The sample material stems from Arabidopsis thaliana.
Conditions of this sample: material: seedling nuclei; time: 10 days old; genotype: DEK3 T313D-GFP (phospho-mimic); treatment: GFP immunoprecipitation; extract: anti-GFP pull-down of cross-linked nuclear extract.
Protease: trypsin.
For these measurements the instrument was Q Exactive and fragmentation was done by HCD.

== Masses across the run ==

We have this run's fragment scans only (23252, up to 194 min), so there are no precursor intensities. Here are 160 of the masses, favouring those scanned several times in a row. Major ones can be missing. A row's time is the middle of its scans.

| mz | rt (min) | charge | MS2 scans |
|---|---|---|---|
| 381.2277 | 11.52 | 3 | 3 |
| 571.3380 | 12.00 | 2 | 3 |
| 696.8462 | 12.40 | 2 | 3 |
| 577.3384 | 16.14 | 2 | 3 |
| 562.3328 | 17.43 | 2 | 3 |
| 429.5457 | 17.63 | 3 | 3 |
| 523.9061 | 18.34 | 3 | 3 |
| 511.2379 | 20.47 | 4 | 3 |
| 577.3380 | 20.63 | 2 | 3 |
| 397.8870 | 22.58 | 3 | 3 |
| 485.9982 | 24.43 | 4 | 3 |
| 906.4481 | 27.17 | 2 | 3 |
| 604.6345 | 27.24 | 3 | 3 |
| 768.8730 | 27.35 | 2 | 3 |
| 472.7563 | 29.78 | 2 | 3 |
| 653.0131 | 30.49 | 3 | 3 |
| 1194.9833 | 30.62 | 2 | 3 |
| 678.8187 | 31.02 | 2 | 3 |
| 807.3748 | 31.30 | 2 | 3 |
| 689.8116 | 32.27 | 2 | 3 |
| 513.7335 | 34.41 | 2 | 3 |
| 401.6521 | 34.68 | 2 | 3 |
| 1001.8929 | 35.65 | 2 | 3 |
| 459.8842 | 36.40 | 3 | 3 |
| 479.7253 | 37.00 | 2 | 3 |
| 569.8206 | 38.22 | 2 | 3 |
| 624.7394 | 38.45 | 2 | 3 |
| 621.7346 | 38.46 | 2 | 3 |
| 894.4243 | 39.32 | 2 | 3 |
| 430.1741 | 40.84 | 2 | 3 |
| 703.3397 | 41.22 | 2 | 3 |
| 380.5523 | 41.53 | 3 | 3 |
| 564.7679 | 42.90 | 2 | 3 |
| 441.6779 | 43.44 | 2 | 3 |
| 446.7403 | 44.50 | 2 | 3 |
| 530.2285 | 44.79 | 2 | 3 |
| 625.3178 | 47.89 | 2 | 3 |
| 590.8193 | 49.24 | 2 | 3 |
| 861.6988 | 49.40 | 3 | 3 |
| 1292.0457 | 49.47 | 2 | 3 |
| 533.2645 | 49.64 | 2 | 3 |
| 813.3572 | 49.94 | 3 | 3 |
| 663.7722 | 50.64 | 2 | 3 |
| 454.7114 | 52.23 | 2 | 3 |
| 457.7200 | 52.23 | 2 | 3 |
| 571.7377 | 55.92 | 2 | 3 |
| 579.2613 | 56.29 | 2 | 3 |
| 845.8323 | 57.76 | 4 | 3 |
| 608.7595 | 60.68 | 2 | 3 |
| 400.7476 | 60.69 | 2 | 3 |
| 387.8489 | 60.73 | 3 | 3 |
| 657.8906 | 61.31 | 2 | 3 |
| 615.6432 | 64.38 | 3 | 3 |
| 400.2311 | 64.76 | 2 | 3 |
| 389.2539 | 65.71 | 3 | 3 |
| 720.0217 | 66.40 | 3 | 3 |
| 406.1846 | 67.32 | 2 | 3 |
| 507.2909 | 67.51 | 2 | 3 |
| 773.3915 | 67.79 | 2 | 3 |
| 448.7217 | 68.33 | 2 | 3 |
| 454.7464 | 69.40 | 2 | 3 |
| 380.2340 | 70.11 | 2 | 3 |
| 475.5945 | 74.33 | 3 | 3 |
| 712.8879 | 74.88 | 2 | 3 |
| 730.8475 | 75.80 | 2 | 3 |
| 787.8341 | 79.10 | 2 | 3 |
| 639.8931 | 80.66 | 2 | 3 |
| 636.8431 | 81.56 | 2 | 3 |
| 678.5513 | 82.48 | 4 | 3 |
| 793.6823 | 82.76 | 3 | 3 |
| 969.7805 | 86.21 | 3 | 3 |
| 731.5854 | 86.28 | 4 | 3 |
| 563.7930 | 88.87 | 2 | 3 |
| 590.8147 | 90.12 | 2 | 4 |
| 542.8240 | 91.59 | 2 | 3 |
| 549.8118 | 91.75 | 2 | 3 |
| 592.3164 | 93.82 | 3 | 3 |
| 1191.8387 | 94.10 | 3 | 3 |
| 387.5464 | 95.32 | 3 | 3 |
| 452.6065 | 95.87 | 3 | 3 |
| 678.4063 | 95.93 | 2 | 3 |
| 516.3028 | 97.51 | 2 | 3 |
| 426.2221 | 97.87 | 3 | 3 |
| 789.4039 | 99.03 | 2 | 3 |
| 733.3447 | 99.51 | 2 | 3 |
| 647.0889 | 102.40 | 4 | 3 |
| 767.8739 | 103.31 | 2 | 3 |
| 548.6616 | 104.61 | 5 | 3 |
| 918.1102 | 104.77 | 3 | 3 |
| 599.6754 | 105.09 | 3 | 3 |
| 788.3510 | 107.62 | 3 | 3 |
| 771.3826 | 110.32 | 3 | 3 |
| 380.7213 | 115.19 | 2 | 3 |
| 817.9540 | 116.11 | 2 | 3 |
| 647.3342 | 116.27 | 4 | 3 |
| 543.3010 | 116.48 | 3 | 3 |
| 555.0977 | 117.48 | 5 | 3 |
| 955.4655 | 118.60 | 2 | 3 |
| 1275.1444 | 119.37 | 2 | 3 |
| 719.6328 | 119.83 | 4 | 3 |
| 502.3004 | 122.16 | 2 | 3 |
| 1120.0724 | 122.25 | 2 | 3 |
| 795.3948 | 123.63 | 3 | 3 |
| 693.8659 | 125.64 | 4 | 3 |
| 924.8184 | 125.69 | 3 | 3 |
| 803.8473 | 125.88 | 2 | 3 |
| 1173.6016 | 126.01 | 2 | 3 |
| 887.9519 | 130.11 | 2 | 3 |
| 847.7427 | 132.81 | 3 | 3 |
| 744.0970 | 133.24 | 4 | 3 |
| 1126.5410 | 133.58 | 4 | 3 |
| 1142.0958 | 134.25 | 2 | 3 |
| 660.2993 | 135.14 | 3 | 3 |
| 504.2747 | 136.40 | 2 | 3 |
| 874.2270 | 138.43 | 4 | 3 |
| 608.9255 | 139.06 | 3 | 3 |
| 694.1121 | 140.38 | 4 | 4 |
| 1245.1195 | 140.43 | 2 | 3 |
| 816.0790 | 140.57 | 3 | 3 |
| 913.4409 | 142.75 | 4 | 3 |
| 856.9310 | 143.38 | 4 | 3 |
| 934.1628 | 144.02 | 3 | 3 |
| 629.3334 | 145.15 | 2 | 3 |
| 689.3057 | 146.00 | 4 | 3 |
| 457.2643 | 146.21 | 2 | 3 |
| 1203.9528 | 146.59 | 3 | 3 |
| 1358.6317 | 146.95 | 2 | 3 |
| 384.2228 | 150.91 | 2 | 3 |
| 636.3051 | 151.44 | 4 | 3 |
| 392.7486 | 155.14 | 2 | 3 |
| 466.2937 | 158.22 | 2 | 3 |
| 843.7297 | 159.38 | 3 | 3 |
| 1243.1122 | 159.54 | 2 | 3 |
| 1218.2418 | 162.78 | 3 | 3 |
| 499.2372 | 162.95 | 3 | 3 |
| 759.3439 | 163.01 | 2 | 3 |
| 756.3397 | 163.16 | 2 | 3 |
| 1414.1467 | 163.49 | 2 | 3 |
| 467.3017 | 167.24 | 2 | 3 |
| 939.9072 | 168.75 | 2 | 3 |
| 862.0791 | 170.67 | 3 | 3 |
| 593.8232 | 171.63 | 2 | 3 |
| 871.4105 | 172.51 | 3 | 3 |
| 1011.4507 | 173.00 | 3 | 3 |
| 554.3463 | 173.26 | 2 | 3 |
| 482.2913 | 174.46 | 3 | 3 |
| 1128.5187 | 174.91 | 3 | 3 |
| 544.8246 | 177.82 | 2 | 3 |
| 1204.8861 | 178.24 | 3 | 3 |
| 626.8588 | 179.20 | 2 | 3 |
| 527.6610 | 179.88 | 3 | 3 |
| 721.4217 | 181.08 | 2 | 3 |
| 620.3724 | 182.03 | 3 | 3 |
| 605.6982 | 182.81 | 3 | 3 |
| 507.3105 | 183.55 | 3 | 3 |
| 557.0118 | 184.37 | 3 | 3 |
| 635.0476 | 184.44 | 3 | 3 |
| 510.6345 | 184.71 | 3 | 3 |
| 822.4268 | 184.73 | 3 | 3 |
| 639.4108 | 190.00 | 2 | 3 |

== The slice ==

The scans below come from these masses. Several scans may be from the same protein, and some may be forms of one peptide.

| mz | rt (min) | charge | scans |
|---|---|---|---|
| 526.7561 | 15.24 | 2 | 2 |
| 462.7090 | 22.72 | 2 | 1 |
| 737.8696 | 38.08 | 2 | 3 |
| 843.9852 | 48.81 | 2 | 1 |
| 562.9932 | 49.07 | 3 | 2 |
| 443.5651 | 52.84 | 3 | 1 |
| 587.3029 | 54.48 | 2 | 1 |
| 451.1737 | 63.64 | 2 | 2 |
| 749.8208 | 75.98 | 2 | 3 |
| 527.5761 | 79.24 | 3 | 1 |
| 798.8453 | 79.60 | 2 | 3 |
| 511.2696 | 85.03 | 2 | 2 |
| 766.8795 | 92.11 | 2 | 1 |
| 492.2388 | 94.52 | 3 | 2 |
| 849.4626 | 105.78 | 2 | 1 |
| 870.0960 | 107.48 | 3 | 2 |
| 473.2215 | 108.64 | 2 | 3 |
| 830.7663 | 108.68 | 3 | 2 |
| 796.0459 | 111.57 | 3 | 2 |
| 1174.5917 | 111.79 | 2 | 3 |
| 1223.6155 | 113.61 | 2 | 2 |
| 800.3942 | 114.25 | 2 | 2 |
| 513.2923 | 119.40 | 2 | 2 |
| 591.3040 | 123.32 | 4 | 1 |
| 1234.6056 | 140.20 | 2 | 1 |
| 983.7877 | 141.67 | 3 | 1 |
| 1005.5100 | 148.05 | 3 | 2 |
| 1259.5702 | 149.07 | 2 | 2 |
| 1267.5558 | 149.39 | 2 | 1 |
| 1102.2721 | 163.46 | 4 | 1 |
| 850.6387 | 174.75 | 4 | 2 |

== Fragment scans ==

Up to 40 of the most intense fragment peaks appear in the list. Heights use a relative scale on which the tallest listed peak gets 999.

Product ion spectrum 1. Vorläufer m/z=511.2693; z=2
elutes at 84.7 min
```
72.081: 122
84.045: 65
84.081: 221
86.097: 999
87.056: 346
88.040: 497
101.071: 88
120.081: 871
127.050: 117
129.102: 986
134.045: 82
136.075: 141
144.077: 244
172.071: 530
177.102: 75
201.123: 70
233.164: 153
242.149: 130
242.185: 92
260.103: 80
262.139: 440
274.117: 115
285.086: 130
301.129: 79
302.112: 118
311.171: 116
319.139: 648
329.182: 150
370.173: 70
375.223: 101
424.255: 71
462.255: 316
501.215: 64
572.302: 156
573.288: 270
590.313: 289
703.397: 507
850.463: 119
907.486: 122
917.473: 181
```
Ions assigned: 86.097 imm L/I; 120.081 imm F; 319.139 b3+; 172.071 b2+; 703.397 y6+; 88.040 imm D; 262.139 y2+; 87.056 a1+; 462.255 y4+; 590.313 y5+; 573.288 y5-NH3+; 144.077 a2+; 84.081 imm K-NH3; 572.302 y5-H2O+; 329.182 int(IQS); 242.149 int(IQ); 907.486 y8+; 850.463 y7+; 302.112 b3-NH3+; 311.171 int(IQS-H2O); 375.223 y3+; 242.185 int(LK); 101.071 imm Q; 134.045 y1+; 301.129 b3-H2O+; 201.123 int(SL); 84.045 imm Q-NH3
Rank 1: NGFIQSLKD, firm, 99%
Protein: Immunoglobulin G-binding protein A (spa, P38507, Staphylococcus aureus), a common contaminant

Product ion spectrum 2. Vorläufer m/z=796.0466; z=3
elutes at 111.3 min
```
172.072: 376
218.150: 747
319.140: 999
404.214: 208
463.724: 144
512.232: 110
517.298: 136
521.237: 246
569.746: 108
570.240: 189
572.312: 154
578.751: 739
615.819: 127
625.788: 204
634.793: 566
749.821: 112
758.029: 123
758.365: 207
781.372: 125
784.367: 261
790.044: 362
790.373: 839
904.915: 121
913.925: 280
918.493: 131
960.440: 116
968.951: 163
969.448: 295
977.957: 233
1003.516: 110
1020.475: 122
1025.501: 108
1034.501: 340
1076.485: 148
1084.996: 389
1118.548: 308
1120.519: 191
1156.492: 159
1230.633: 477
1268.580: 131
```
Ions assigned: 319.140 b3+; 790.373 parent-NH3+++; 218.150 y2+; 578.751 b10++; 1230.633 y12+; 1084.996 b20++; 172.072 b2+; 790.044 parent-H2O+++; 1034.501 y19++; 969.448 y18-NH3++; 913.925 y17++; 977.957 y18++; 404.214 y4+; 758.365 y21+++ iso1; 1120.519 b21++; 570.240 b10-NH3++; 968.951 y18-H2O++; 1076.485 b20-NH3++; 517.298 y5+; 918.493 y9+; 615.819 y12++; 758.029 y21+++; 1020.475 b19++; 749.821 y14++; 1003.516 b9+; 1025.501 y19-H2O++; 569.746 b10-H2O++
Rank 1: NGFIQSLKDDPSQSTNVLGEAK with a potassium ion in place of a proton (+37.956 Da) (unlocalised), good, 90%
Protein: Immunoglobulin G-binding protein A (spa, P38507, Staphylococcus aureus), a common contaminant

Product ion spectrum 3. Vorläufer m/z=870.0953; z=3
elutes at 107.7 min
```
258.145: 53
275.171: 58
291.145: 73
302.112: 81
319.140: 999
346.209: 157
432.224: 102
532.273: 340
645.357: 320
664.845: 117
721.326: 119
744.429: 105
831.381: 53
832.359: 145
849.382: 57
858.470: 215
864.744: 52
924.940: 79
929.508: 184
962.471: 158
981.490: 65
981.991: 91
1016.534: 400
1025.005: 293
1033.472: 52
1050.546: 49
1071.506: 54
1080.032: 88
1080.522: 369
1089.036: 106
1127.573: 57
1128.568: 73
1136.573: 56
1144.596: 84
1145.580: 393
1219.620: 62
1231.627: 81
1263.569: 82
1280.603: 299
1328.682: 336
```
Ions assigned: 319.140 b3+; 1016.534 y10+; 1145.580 y20++; 1080.522 y19-NH3++; 532.273 y5+; 1328.682 y13+; 645.357 y6+; 1280.603 b10+; 1025.005 y18++; 858.470 y8+; 929.508 y9+; 346.209 y3+; 664.845 y13++; 1089.036 y19++; 744.429 y7+; 432.224 b4+; 981.991 y17++ iso1; 1080.032 y19-H2O++; 1144.596 y11+; 1263.569 b10-NH3+; 1231.627 y12+; 302.112 b3-NH3+; 924.940 y16++; 291.145 a3+; 1128.568 y11-NH3+ iso1; 981.490 y17++; 275.171 y2+; 1127.573 y11-NH3+; 1136.573 y20-H2O++; 831.381 b14-H2O++; 258.145 y2-NH3+; 1050.546 b8+
Rank 1: NGFIQSLK[Hex]DDPSQSANVLGEAQK, speculative, 35%; else anything else, fair, 65%
Protein: Immunoglobulin G-binding protein A (spa, P38507, Staphylococcus aureus), a common contaminant, if the peptide is right

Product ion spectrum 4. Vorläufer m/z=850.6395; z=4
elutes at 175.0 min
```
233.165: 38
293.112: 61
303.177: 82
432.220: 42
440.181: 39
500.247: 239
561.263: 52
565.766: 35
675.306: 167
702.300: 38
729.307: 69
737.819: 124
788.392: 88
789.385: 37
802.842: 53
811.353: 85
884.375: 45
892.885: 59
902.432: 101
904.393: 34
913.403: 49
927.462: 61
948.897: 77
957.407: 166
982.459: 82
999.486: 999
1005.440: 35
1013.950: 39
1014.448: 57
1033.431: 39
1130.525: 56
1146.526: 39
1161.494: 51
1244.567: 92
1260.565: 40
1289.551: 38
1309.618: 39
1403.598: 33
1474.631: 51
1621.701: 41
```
Ions assigned: 999.486 y8+; 500.247 y8++; 675.306 y5+; 957.407 b15++; 737.819 b12++; 902.432 y7+; 788.392 y6+; 811.353 b13++; 303.177 y2+; 982.459 y8-NH3+; 948.897 b15-NH3++; 729.307 b12-NH3++; 892.885 b14++; 1014.448 b16++ iso1; 802.842 b13-NH3++; 561.263 y4+; 1161.494 b9+; 1474.631 b12+; 884.375 b14-NH3++; 432.220 y3+; 1621.701 b13+; 1260.565 y10+; 440.181 int(FYE); 1033.431 b8+; 1146.526 y9+; 1013.950 b16++; 702.300 b11++; 1289.551 b10+; 1005.440 b16-NH3++; 904.393 b7+; 1403.598 b11+
Rank 1: ADNNFNK[Succinyl]EQQNAFYEILNM[Oxidation]PNLNEEQR, firm, 99%
Protein: Immunoglobulin G-binding protein A (spa, P38507, Staphylococcus aureus), a common contaminant

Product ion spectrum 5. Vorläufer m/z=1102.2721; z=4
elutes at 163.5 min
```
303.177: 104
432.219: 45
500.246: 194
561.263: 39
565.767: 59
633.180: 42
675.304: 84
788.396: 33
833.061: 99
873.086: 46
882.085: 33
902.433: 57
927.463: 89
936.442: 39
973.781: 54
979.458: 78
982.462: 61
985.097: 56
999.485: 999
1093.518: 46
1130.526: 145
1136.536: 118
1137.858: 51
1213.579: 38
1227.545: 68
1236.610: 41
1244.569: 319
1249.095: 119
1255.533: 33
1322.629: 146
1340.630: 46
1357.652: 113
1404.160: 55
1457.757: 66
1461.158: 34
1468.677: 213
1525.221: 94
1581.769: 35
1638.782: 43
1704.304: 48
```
Ions assigned: nothing assigned
Rank 1: not identified

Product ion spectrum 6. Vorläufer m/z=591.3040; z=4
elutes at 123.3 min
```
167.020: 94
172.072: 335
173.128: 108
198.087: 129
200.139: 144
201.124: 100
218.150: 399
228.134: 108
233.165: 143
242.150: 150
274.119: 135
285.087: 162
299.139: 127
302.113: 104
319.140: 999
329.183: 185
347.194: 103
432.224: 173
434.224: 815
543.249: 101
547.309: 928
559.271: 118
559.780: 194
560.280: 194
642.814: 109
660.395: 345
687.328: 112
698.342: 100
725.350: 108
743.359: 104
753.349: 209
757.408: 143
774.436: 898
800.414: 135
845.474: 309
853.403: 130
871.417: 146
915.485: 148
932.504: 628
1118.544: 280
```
Ions assigned: nothing assigned
Rank 1: unassigned

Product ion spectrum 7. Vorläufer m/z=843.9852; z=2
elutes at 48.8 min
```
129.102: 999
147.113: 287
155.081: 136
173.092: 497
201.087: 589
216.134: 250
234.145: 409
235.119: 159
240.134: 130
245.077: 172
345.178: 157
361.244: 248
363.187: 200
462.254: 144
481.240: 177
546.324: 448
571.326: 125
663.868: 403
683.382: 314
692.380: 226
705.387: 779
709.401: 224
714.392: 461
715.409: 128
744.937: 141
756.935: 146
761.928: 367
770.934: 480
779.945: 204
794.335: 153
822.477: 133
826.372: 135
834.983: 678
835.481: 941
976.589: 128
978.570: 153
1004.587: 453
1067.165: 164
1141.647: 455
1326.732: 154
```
Ions assigned: 129.102 y1-H2O+; 835.481 parent-H2O++ iso1; 705.387 b14-H2O++; 834.983 parent-H2O++; 770.934 b15++; 714.392 b14++; 1141.647 b11+; 1004.587 b10+; 546.324 y5+; 663.868 b13++; 761.928 b15-H2O++; 683.382 y6+; 147.113 y1+; 361.244 y3+; 709.401 b7+; 1326.732 b13+; 978.570 y9+; 744.937 y14++; 155.081 int(GP); 976.589 a10+; 571.326 b11++
Rank 1: PTSGPLRPVVHGQTLK, good, 90%
Protein: Large ribosomal subunit protein eL13z (RPL13B, P41127) (or a close relative)

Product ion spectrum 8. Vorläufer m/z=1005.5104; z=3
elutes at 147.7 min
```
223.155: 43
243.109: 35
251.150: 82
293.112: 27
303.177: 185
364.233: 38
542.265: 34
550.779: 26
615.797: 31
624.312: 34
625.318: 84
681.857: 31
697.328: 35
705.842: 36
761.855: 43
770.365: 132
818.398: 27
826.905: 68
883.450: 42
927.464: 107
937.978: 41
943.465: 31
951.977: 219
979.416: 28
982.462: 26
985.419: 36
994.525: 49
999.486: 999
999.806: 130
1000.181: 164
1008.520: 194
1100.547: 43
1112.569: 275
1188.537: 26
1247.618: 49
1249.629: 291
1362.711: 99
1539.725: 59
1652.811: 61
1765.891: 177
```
Ions assigned: 1249.629 y11+; 1765.891 b15+; 770.365 b13++; 1362.711 y12+; 625.318 y11++; 826.905 b14++; 1652.811 b14+; 1539.725 b13+; 761.855 b13-NH3++; 883.450 b15++; 681.857 y12++; 818.398 b14-NH3++
Rank 1: IGVIES[+79.9663]LLEKC[+45.9877]DILLLGGGM[+15.9949]IFTFYK, speculative, 35%; else anything else, fair, 65%
Protein: Phosphoglycerate kinase 1, chloroplastic (PGK1, Q9LD57) (or a close relative), if the peptide is right

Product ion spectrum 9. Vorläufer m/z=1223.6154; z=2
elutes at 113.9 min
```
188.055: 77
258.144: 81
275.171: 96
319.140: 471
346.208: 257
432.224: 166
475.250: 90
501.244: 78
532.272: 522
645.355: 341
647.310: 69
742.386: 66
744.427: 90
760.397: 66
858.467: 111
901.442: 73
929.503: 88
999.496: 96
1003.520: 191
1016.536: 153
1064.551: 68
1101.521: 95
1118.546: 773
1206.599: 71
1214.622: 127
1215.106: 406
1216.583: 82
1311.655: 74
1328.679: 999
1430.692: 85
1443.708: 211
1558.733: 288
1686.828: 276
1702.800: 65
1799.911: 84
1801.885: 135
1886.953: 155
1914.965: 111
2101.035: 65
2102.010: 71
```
Relative to scan 1, the neutral mass is about 1424.69 Da heavier. Shared peaks include that scan's b3+. Moved by the same mass: scan 1's y1+ to 1558.733 (y15+ here), y2+ to 1686.828 (y16+ here), y3+ to 1799.911 (y17+ here), y4+ to 1886.953 (y18+ here).
Ions assigned: 1328.679 y13+; 1118.546 b10+; 532.272 y5+; 319.140 b3+; 1215.106 parent-NH3++; 645.355 y6+; 1558.733 y15+; 1686.828 y16+; 346.208 y3+; 1443.708 y14+; 1003.520 b9+; 432.224 b4+; 1886.953 y18+; 1016.536 y10+; 1801.885 b17+; 858.467 y8+; 1914.965 b18+; 275.171 y2+; 1101.521 b10-NH3+; 475.250 y4+; 744.427 y7+; 929.503 y9+; 1430.692 b13+; 1799.911 y17+; 258.144 y2-NH3+; 1311.655 y13-NH3+; 901.442 b17++; 647.310 b6+; 1064.551 y20++; 760.397 b7+; 742.386 b7-H2O+; 1702.800 b16+; 2101.035 b20+
Rank 1: NGFIQSLKDDPSQSANVLGEAQK, firm, 99%
Protein: Immunoglobulin G-binding protein A (spa, P38507, Staphylococcus aureus), a common contaminant

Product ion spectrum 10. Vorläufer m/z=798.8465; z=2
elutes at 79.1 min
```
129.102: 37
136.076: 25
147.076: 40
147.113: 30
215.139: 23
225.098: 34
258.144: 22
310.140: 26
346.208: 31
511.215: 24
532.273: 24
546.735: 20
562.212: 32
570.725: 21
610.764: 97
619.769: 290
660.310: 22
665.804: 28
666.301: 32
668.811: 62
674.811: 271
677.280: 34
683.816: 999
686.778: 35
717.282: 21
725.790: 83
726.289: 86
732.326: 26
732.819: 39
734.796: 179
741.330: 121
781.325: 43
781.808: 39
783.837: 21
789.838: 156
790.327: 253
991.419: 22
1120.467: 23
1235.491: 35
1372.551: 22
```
Ions assigned: nothing assigned
Rank 1: not identified

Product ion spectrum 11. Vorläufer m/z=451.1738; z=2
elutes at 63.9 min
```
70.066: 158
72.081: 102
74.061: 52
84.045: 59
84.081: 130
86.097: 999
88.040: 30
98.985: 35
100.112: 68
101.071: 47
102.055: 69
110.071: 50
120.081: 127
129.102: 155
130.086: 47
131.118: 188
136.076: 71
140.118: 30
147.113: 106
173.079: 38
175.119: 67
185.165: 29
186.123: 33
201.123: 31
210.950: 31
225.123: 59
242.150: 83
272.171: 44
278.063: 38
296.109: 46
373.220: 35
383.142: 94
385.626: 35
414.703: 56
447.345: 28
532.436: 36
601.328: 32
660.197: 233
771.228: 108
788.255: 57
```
Ions assigned: 86.097 imm L/I; 660.197 y5+; 129.102 y1-H2O+; 84.081 imm K-NH3; 771.228 y6-NH3+; 147.113 y1+; 383.142 y3+; 242.150 b2+; 225.123 b2-NH3+; 84.045 imm Q-NH3; 788.255 y6+; 101.071 imm Q; 130.086 y1-NH3+; 296.109 y2+; 278.063 int(QC[+45.9877]); 385.626 y6-H2O++
Rank 1: LQC[+45.9877]QSC[+45.9877]K, good, 90%
Protein: Large ribosomal subunit protein eL42z/eL42y (RPL36AA, O23290)

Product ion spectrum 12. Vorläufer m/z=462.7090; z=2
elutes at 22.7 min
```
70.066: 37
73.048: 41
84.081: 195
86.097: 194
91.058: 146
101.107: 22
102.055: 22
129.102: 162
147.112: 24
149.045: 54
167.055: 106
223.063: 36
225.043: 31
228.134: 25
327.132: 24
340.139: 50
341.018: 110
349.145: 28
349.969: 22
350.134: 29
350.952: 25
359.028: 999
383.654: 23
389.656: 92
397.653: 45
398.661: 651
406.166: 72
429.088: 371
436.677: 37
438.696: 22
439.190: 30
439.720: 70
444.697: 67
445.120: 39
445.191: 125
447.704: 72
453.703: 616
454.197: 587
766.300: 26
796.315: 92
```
Ions assigned: nothing assigned
Rank 1: none found

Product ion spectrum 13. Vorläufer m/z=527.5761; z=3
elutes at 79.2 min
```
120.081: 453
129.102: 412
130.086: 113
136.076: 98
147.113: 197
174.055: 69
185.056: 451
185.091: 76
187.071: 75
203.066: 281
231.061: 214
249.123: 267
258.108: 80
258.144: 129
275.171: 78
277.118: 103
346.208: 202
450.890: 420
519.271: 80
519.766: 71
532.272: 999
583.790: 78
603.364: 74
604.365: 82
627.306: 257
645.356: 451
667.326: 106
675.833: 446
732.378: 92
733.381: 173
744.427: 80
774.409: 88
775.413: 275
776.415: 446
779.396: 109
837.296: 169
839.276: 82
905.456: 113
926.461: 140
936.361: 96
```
Ions assigned: nothing assigned
Rank 1: no peptide assigned

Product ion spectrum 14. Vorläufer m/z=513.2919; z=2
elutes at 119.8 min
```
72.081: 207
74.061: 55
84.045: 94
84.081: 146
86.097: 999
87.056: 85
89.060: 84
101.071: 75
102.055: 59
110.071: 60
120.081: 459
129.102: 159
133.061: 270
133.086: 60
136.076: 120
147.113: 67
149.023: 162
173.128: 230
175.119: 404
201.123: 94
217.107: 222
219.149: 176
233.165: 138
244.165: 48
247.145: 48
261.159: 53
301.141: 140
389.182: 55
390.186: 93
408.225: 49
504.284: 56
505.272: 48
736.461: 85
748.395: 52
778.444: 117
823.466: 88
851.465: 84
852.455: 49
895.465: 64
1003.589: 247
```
Ions assigned: nothing assigned
Rank 1: not identified

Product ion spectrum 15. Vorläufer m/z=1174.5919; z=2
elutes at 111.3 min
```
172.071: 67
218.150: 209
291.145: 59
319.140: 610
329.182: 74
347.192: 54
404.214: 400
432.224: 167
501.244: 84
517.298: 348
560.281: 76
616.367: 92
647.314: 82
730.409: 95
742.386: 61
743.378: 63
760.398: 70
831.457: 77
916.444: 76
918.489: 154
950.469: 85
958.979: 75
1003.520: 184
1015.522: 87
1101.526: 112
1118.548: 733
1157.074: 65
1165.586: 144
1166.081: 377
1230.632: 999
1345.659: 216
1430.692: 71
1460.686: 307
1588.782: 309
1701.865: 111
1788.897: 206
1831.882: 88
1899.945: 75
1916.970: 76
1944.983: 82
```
Against scan 2, this peptide measures about 37.95 Da lighter. Shared peaks include that scan's b2+, b3+, b9+, y2+, y4+, y5+, y9+ and y12+. Moved by the same mass, divided by the ion's charge: that scan's b21++ to 1101.526, y18++ to 958.979, y19++ to 1015.522.
Ions assigned: 1230.632 y12+; 1118.548 b10+; 319.140 b3+; 404.214 y4+; 1166.081 parent-NH3++; 517.298 y5+; 1588.782 y15+; 1460.686 y14+; 1345.659 y13+; 218.150 y2+; 1788.897 y17+; 1003.520 b9+; 432.224 b4+; 918.489 y9+; 1165.586 parent-H2O++; 1101.526 b21++; 1701.865 y16+; 730.409 y7+; 616.367 y6+; 1831.882 b17+; 1015.522 y19++; 950.469 y18-NH3++; 647.314 b6+; 831.457 y8+; 1916.970 y18+; 560.281 b5+; 916.444 b17++; 958.979 y18++; 329.182 y3-H2O+; 1430.692 b13+; 760.398 b7+; 172.071 b2+; 743.378 b7-NH3+; 742.386 b7-H2O+; 291.145 a3+; 347.192 y3+
Rank 1: NGFIQSLKDDPSQSTNVLGEAK, firm, 99%
Protein: Immunoglobulin G-binding protein A (spa, P38507, Staphylococcus aureus), a common contaminant

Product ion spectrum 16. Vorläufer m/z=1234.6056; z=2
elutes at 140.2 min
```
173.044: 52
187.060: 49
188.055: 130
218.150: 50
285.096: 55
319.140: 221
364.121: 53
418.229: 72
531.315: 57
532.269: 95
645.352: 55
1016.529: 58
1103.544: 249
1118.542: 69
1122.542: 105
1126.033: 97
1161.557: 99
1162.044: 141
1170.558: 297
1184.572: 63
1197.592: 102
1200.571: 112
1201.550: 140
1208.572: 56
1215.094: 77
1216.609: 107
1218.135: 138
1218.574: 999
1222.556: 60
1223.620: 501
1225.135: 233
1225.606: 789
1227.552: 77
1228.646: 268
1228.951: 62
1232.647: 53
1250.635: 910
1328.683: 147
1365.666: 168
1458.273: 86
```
Ions assigned: 1225.606 parent-H2O++; 319.140 b3+; 1328.683 y13+; 1161.557 b22++; 532.269 y5+; 1016.529 y10+; 645.352 y6+
Rank 1: NGFIQSLKDDPSQSANVLGEAQK + a sodium ion in place of a proton (+21.982 Da) (site open), tentative, 40%; else anything else, tentative, 60%
Protein: Immunoglobulin G-binding protein A (spa, P38507, Staphylococcus aureus), a common contaminant, if the peptide is right

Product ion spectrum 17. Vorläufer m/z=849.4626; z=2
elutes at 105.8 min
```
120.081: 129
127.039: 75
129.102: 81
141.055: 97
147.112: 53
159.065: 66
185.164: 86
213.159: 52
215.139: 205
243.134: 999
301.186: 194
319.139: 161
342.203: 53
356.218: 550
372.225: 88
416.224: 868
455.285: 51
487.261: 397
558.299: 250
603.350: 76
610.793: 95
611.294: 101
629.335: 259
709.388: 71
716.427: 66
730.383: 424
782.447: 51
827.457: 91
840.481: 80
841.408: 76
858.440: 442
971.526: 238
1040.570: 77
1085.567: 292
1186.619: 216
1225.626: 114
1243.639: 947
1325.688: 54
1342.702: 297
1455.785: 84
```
Ions assigned: 243.134 b2+; 1243.639 y13+; 416.224 y4+; 356.218 b3+; 858.440 y9+; 730.383 y8+; 487.261 y5+; 1342.702 y14+; 1085.567 y11+; 629.335 y7+; 558.299 y6+; 971.526 y10+; 1186.619 y12+; 215.139 a2+; 1225.626 y13-H2O+; 185.164 int(IV-CO); 1455.785 y15+; 840.481 b8+; 841.408 y9-NH3+; 709.388 b7-H2O+; 1325.688 y14-NH3+; 342.203 int(EIV); 213.159 int(IV); 455.285 b4+
Rank 1: IEIVGTNLQTAAAPSGR, firm, 99%
Protein: THO complex subunit 4A (ALY1, Q8L773)

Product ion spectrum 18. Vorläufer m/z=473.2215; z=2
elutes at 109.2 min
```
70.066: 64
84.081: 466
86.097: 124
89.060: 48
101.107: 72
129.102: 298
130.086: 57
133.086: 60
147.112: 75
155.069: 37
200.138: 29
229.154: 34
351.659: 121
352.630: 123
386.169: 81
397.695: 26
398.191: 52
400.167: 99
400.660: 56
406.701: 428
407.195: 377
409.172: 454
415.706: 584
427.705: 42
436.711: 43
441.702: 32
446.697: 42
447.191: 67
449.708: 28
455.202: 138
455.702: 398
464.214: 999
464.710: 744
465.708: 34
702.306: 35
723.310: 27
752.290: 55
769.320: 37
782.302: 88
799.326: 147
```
Ions assigned: nothing assigned
Rank 1: no reliable match

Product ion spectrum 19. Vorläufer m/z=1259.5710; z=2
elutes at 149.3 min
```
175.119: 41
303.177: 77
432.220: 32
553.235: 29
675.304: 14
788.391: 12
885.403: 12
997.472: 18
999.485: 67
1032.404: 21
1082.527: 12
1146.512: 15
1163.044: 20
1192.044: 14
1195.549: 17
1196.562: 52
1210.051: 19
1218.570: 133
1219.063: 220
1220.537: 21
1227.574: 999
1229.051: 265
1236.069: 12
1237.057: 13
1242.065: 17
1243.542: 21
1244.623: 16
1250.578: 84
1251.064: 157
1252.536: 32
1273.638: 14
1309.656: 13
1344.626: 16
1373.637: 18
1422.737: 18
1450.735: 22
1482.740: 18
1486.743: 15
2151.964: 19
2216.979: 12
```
Ions assigned: 1227.574 parent-CH4SO++; 1251.064 parent-NH3++; 303.177 y2+; 999.485 y8+; 1196.562 y10-CH4SO+; 175.119 y1+; 432.220 y3+; 1032.404 b8+; 1243.542 y10-NH3+; 2151.964 b18-CH4SO+; 1373.637 y11+; 1422.737 y12-CH4SO+; 1146.512 y9+; 1486.743 y12+; 675.304 y5+; 1309.656 y11-CH4SO+; 788.391 y6+; 885.403 y7-NH3+; 1082.527 y9-CH4SO+
Rank 1: EQQNAFYEILNM[Oxidation]PNLNEEQR and a sodium ion in place of a proton (+21.982 Da), position not fixed by the fragments, tentative, 40%; else anything else, tentative, 60%
Protein: Immunoglobulin G-binding protein A (spa, P38507, Staphylococcus aureus), a common contaminant, if the peptide is right

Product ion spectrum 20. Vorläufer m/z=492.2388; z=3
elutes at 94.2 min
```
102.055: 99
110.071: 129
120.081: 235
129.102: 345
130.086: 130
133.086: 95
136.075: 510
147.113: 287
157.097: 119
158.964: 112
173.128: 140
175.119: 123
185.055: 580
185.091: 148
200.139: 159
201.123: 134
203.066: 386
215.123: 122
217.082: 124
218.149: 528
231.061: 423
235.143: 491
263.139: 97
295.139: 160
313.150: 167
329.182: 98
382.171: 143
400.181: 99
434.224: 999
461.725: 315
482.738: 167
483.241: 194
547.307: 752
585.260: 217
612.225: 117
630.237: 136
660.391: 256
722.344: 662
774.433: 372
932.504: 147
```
Ions assigned: 218.149 y2+; 231.061 b2+; 203.066 a2+; 129.102 y1-H2O+; 147.113 y1+; 313.150 int(PSQ); 295.139 int(PSQ-H2O); 200.139 y2-H2O+; 932.504 y9+; 630.237 b6+; 201.123 y2-NH3+; 130.086 y1-NH3+; 612.225 b6-H2O+; 400.181 int(PSQS)
Rank 1: DDPSQSTNVLGE[Methyl]AK, speculative, 25%; else anything else, fair, 75%
Protein: Immunoglobulin G-binding protein A (spa, P38507, Staphylococcus aureus), a common contaminant, if the peptide is right

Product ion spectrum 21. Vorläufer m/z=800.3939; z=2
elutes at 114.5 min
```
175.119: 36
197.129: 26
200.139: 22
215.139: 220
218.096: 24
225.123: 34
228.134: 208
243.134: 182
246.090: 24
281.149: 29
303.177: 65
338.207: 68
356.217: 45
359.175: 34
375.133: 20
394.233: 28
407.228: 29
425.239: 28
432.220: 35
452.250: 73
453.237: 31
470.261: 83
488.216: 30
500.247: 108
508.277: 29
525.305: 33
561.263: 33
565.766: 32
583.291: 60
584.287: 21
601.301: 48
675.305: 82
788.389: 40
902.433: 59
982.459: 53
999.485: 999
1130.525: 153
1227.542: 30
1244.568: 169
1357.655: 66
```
Compared with scan 4, this peptide measures about 1799.76 Da lighter. Shared peaks include scan 4's y2+, y3+, y4+, y5+, y6+, y7+, y8+ and y8++.
Ions assigned: 999.485 y8+; 215.139 a2+; 228.134 int(LN); 243.134 b2+; 1244.568 y10+; 1130.525 y9+; 500.247 y8++; 470.261 b4+; 675.305 y5+; 452.250 b4-H2O+; 338.207 b3-H2O+; 1357.655 y11+; 303.177 y2+; 583.291 b5-H2O+; 902.433 y7+; 982.459 y8-NH3+; 601.301 b5+; 356.217 b3+; 788.389 y6+; 175.119 y1+; 432.220 y3+; 225.123 b2-H2O+; 359.175 int(LNM); 561.263 y4+; 565.766 y9++; 453.237 b4-NH3+; 1227.542 y10-NH3+; 246.090 int(NM); 218.096 int(NM-CO); 200.139 int(LN-CO)
Rank 1: EILNMPNLNEEQR, firm, 99%
Protein: Immunoglobulin G-binding protein A (spa, P38507, Staphylococcus aureus), a common contaminant

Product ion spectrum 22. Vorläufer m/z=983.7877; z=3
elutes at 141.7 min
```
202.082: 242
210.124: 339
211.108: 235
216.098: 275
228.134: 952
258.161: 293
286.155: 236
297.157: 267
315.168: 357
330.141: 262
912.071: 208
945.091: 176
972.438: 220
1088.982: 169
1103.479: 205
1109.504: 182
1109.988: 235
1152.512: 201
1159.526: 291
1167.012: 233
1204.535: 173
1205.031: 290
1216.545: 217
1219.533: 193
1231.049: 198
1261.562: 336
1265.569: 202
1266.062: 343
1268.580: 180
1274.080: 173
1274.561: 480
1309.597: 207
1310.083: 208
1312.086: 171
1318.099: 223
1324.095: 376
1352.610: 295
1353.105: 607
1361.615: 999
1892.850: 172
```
Ions assigned: 1361.615 y22++; 228.134 b2+; 1353.105 y22-NH3++; 315.168 int(NVT); 1266.062 b21++; 210.124 b2-H2O+; 1261.562 y20++; 1352.610 y22-H2O++; 297.157 int(NVT-H2O); 286.155 y2-H2O+; 211.108 b2-NH3+; 1312.086 y21++
Rank 1: LNVTK[+162.0528]GM[+15.9949]YYSLTFSAARTC[+45.9877]AQDER, speculative, 35%; else anything else, fair, 65%
Protein: BIIDXI-like protein At5g11420 (At5g11420, Q9LYE7), if the peptide is right

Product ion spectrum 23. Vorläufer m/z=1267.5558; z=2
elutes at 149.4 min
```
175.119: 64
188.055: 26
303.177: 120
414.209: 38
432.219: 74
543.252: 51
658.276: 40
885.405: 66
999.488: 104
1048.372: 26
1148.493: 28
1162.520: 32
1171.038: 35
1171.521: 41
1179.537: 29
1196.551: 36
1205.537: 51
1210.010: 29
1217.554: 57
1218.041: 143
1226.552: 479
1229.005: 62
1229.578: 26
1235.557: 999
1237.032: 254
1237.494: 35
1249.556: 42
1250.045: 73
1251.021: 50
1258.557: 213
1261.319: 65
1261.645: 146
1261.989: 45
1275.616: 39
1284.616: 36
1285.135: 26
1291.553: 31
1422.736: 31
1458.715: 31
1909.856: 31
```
Ions assigned: 1235.557 parent-CH4SO++; 1258.557 parent-H2O++; 303.177 y2+; 999.488 y8+; 432.219 y3+; 885.405 y7-NH3+; 175.119 y1+; 543.252 y4-H2O+; 658.276 y5-NH3+; 414.209 y3-H2O+; 1909.856 b16-CH4SO+; 1422.736 y12-CH4SO+; 1048.372 b8+
Rank 1: EQQNAFYEILNM[Oxidation]PNLNEEQR + a potassium ion in place of a proton (+37.956 Da) (site open), tentative, 40%; else anything else, tentative, 60%
Protein: Immunoglobulin G-binding protein A (spa, P38507, Staphylococcus aureus), a common contaminant, if the peptide is right

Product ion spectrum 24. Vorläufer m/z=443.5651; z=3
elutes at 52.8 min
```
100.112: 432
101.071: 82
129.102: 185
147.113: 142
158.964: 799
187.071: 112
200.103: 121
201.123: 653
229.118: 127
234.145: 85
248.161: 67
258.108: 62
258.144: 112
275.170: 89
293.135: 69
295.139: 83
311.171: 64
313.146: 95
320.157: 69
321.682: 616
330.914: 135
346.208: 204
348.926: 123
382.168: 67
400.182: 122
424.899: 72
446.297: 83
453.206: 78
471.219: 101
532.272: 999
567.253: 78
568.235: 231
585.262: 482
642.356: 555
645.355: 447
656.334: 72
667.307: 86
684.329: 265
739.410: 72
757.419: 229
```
Compared with scan 9, the neutral mass is about 1117.54 Da lighter. Shared peaks include scan 9's y2+, y3+, y5+ and y6+. Shifted by that mass: that scan's b13+ to 313.146 (b3+ here), b16+ to 585.262 (b6+ here), b17+ to 684.329 (b7+ here).
Ions assigned: 532.272 y5+; 585.262 b6+; 645.355 y6+; 684.329 b7+; 568.235 b6-NH3+; 346.208 y3+; 129.102 y1-H2O+; 147.113 y1+; 400.182 b4+; 200.103 int(AQ); 187.071 int(GE); 258.144 y2-NH3+; 471.219 b5+; 313.146 b3+; 275.170 y2+; 667.307 b7-NH3+; 295.139 b3-H2O+; 101.071 imm Q; 567.253 b6-H2O+; 453.206 b5-H2O+; 656.334 a7+; 382.168 b4-H2O+; 258.108 int(GEA)
Rank 1: PSQSANVLGEAQK, firm, 99%
Protein: Immunoglobulin G-binding protein A (spa, P38507, Staphylococcus aureus), a common contaminant

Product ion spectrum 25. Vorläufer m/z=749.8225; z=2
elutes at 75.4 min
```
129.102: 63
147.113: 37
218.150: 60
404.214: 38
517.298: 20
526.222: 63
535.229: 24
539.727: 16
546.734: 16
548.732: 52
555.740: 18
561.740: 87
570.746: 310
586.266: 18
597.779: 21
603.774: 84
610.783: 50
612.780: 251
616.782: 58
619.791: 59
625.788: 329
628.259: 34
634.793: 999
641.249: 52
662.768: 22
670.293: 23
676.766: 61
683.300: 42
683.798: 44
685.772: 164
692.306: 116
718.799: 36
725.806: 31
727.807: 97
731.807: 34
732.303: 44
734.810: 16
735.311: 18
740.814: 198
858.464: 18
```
Ions assigned: nothing assigned
Rank 1: not identified

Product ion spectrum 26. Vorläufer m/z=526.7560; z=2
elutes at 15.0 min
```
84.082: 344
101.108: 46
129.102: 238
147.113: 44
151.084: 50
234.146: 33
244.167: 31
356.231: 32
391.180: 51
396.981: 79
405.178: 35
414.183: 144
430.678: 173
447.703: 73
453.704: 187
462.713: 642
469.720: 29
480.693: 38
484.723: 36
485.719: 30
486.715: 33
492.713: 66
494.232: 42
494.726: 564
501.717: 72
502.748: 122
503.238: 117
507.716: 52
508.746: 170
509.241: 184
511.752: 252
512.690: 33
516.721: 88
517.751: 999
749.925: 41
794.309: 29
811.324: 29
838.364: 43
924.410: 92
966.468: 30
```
Ions assigned: 517.751 parent-H2O++; 462.713 y8++; 84.082 imm K-NH3; 129.102 y1-H2O+; 453.704 b8++; 924.410 y8+; 101.108 a1+; 147.113 y1+; 405.178 b7++; 356.231 b3+; 244.167 y2+; 811.324 y7+; 794.309 y7-NH3+
Rank 1: KLNESQAPK, carrying a calcium ion in place of two protons (+37.947 Da) at an undetermined site, good, 90%
Protein: Immunoglobulin G-binding protein A (spa, P38507, Staphylococcus aureus), a common contaminant

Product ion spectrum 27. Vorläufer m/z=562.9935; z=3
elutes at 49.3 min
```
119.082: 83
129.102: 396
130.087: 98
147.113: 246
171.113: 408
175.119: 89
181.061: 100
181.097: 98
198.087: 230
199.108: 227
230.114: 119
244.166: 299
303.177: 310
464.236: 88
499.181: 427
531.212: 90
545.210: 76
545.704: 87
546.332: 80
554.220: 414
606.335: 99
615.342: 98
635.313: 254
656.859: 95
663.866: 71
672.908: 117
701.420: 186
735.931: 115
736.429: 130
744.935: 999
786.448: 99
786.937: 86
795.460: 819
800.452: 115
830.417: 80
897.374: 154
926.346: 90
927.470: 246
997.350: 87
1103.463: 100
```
The same neutral mass as scan 7, at another charge. The peaks in common include scan 7's b13++, y1+ and y14++.
Ions assigned: 744.935 y14++; 795.460 y15++; 171.113 a2+; 129.102 y1-H2O+; 147.113 y1+; 199.108 b2+; 701.420 y13++; 736.429 y14-NH3++; 230.114 int(QT); 672.908 y12++; 735.931 y14-H2O++; 786.448 y15-H2O++; 130.087 y1-NH3+; 181.097 b2-H2O+; 663.866 b13++
Rank 1: PTSGPLRPVVHGQTLK, good, 90%
Protein: Large ribosomal subunit protein eL13z (RPL13B, P41127) (or a close relative)

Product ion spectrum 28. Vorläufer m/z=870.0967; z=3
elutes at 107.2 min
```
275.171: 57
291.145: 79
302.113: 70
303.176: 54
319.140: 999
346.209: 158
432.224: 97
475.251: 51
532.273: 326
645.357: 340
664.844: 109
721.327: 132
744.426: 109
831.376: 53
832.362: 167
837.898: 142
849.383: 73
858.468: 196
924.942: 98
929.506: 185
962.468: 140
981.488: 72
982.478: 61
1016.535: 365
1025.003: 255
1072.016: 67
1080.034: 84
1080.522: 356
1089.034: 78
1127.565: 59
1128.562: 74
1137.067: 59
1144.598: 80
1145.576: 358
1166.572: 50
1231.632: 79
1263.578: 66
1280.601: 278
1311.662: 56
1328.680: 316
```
Ions assigned: nothing assigned
Rank 1: none found

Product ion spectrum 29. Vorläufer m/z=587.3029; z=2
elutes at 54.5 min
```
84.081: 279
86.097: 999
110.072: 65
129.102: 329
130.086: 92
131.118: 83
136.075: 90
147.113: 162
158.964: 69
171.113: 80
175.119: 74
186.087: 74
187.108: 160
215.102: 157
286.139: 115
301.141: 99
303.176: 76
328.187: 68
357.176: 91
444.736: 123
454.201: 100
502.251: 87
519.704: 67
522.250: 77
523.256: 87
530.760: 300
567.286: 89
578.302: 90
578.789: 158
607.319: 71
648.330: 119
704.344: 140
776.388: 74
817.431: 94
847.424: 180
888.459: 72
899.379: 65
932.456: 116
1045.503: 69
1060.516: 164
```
Ions assigned: nothing assigned
Rank 1: not identified

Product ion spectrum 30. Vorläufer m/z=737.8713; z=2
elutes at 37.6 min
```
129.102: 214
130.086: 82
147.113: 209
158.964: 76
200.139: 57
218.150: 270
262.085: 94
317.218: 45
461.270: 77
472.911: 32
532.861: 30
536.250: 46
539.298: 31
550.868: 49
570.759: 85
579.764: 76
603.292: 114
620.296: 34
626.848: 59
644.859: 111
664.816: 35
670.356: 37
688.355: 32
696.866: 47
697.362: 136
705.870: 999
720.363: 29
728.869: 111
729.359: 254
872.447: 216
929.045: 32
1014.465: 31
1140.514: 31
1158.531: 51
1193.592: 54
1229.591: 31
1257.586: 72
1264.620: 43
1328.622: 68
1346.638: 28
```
Ions assigned: 218.150 y2+; 729.359 parent-NH3++; 129.102 y1-H2O+; 147.113 y1+; 728.869 parent-H2O++; 130.086 y1-NH3+; 1257.586 b11+; 1328.622 b12+; 200.139 b2+; 670.356 b6+; 664.816 b12++; 620.296 b11-H2O++; 1229.591 a11+; 1346.638 y12+
Rank 1: KAEQNVEEESLAK, good, 90%
Protein: hypothetical protein (AT9943_LOCUS16530, A0A7G2F229)

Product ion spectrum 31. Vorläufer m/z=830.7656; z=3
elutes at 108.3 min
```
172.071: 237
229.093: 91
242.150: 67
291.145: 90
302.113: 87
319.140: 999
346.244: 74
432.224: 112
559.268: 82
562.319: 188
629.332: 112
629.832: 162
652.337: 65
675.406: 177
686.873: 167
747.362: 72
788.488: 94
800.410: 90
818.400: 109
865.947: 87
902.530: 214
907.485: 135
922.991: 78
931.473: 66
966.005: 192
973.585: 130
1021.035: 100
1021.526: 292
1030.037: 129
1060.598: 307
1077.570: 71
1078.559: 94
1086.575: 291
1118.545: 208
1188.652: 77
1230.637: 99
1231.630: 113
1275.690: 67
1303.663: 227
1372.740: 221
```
Relative to scan 15, the neutral mass is about 142.11 Da heavier. Recurring here: that scan's b2+, b3+, b4+ and b10+. Shifted by that mass, divided by the ion's charge: scan 15's y9+ to 1060.598 (y10+ here), y12+ to 1372.740 (y13+ here), y18++ to 1030.037 (y19++ here), y19++ to 1086.575 (y20++ here).
Ions assigned: 319.140 b3+; 1060.598 y10+; 1021.526 y19-NH3++; 1086.575 y20++; 172.071 b2+; 1372.740 y13+; 1118.545 b10+; 966.005 y18++; 686.873 y13++; 629.832 y12-NH3++; 1030.037 y19++; 432.224 b4+; 1021.035 y19-H2O++; 291.145 a3+; 865.947 y16++; 302.113 b3-NH3+; 1188.652 y11+; 346.244 y3+; 1077.570 y20-H2O++; 1275.690 y12+; 242.150 int(IQ)
Rank 1: NGFIQSLKDDPSQSTNVLGE[Methyl]AKK, fair, 70%; else NGFIQSLKDDPSQSTNVLGEAK[Methyl]K, speculative, 10%; else anything else, speculative, 20%
These differ only in where the modification sits.
Protein: Immunoglobulin G-binding protein A (spa, P38507, Staphylococcus aureus), a common contaminant, if the peptide is right

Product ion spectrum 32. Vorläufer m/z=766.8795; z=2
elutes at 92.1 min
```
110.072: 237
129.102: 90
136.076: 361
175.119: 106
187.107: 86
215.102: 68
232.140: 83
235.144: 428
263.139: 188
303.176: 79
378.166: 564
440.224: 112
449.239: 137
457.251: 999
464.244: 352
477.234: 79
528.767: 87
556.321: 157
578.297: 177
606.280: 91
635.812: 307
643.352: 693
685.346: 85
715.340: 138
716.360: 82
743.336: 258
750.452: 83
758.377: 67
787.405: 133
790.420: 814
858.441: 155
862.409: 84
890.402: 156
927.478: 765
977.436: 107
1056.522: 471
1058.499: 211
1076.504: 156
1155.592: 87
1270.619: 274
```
Ions assigned: 457.251 y4+; 790.420 y7+; 927.478 y8+; 643.352 y6+; 378.166 b3+; 1056.522 y9+; 235.144 a2+; 136.076 imm Y; 464.244 y8++; 635.812 y11++; 1270.619 y11+; 743.336 b6+; 110.072 imm H; 1058.499 b9-H2O+; 263.139 b2+; 578.297 y10++; 556.321 y5+; 1076.504 b9+; 890.402 b7+; 715.340 a6+; 449.239 a4+; 440.224 y4-NH3+; 977.436 b8+; 175.119 y1+; 606.280 b5+; 528.767 y9++; 1155.592 y10+; 187.107 int(SV); 685.346 y12++; 862.409 a7+; 232.140 y2+; 477.234 b4+; 215.102 int(VD)
Rank 1: YVDVEHFSVPQGR, firm, 99%
Protein: BIIDXI-like protein At5g11420 (At5g11420, Q9LYE7) (or a close relative)

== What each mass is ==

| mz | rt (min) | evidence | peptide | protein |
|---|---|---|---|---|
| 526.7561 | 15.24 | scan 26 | KLNESQAPK plus a calcium ion in place of two protons (+37.947 Da), site not determined | spa of Staphylococcus aureus, a contaminant |
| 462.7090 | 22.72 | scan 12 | unknown | - |
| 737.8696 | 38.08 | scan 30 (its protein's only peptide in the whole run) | KAEQNVEEESLAK | hypothetical protein (A0A7G2F229) (rests on one peptide) |
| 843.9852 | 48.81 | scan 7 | PTSGPLRPVVHGQTLK | RPL13B (or a close relative) |
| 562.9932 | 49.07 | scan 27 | PTSGPLRPVVHGQTLK | RPL13B (or a close relative) |
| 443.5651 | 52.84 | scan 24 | PSQSANVLGEAQK | spa of Staphylococcus aureus, a contaminant |
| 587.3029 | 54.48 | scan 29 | unknown | - |
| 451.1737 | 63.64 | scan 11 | LQC[+45.9877]QSC[+45.9877]K | RPL36AA |
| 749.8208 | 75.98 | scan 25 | unknown | - |
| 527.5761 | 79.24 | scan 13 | unknown | - |
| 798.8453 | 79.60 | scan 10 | unknown | - |
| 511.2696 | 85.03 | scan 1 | NGFIQSLKD | spa of Staphylococcus aureus, a contaminant |
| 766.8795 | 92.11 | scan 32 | YVDVEHFSVPQGR | At5g11420 (or a close relative) |
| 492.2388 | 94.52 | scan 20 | DDPSQSTNVLGE[Methyl]AK (only a guess) | spa of Staphylococcus aureus, a contaminant, if the peptide is right |
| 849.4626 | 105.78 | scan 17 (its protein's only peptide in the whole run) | IEIVGTNLQTAAAPSGR | ALY1 (rests on one peptide) |
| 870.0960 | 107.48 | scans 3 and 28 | NGFIQSLK[Hex]DDPSQSANVLGEAQK (only a guess) | spa of Staphylococcus aureus, a contaminant, if the peptide is right |
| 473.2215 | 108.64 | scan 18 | unknown | - |
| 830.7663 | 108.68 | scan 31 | NGFIQSLKDDPSQSTNVLGE[Methyl]AKK (uncertain) | spa of Staphylococcus aureus, a contaminant, if the peptide is right |
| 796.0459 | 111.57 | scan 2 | NGFIQSLKDDPSQSTNVLGEAK + a potassium ion in place of a proton (+37.956 Da) (site open) | spa of Staphylococcus aureus, a contaminant |
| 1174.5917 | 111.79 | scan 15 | NGFIQSLKDDPSQSTNVLGEAK | spa of Staphylococcus aureus, a contaminant |
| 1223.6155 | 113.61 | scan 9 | NGFIQSLKDDPSQSANVLGEAQK | spa of Staphylococcus aureus, a contaminant |
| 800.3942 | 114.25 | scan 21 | EILNMPNLNEEQR | spa of Staphylococcus aureus, a contaminant |
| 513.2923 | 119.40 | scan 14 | unknown | - |
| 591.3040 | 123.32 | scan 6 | unknown | - |
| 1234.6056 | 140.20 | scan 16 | NGFIQSLKDDPSQSANVLGEAQK with a sodium ion in place of a proton (+21.982 Da) (unlocalised) (only a guess) | spa of Staphylococcus aureus, a contaminant, if the peptide is right |
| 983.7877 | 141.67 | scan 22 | LNVTK[+162.0528]GM[+15.9949]YYSLTFSAARTC[+45.9877]AQDER (only a guess) | At5g11420, if the peptide is right |
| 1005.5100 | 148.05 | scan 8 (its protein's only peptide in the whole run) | IGVIES[+79.9663]LLEKC[+45.9877]DILLLGGGM[+15.9949]IFTFYK (only a guess) | PGK1 (or a close relative), if the peptide is right (rests on one peptide) |
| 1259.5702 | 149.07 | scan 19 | EQQNAFYEILNM[Oxidation]PNLNEEQR, carrying a sodium ion in place of a proton (+21.982 Da) at an undetermined site (only a guess) | spa of Staphylococcus aureus, a contaminant, if the peptide is right |
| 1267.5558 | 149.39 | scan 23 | EQQNAFYEILNM[Oxidation]PNLNEEQR with a potassium ion in place of a proton (+37.956 Da); the site is not settled (only a guess) | spa of Staphylococcus aureus, a contaminant, if the peptide is right |
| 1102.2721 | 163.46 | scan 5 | unknown | - |
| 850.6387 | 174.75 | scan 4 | ADNNFNK[Succinyl]EQQNAFYEILNM[Oxidation]PNLNEEQR | spa of Staphylococcus aureus, a contaminant |

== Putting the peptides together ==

- Scans 1, 2, 4, 9, 15, 21, 24 and 26: 7 peptides of Immunoglobulin G-binding protein A (spa, P38507, Staphylococcus aureus), a common contaminant. These scans cover residues 62-84 and 110-180 of its 508 residues. Scans 3, 16, 19, 20, 23 and 31 may belong here too.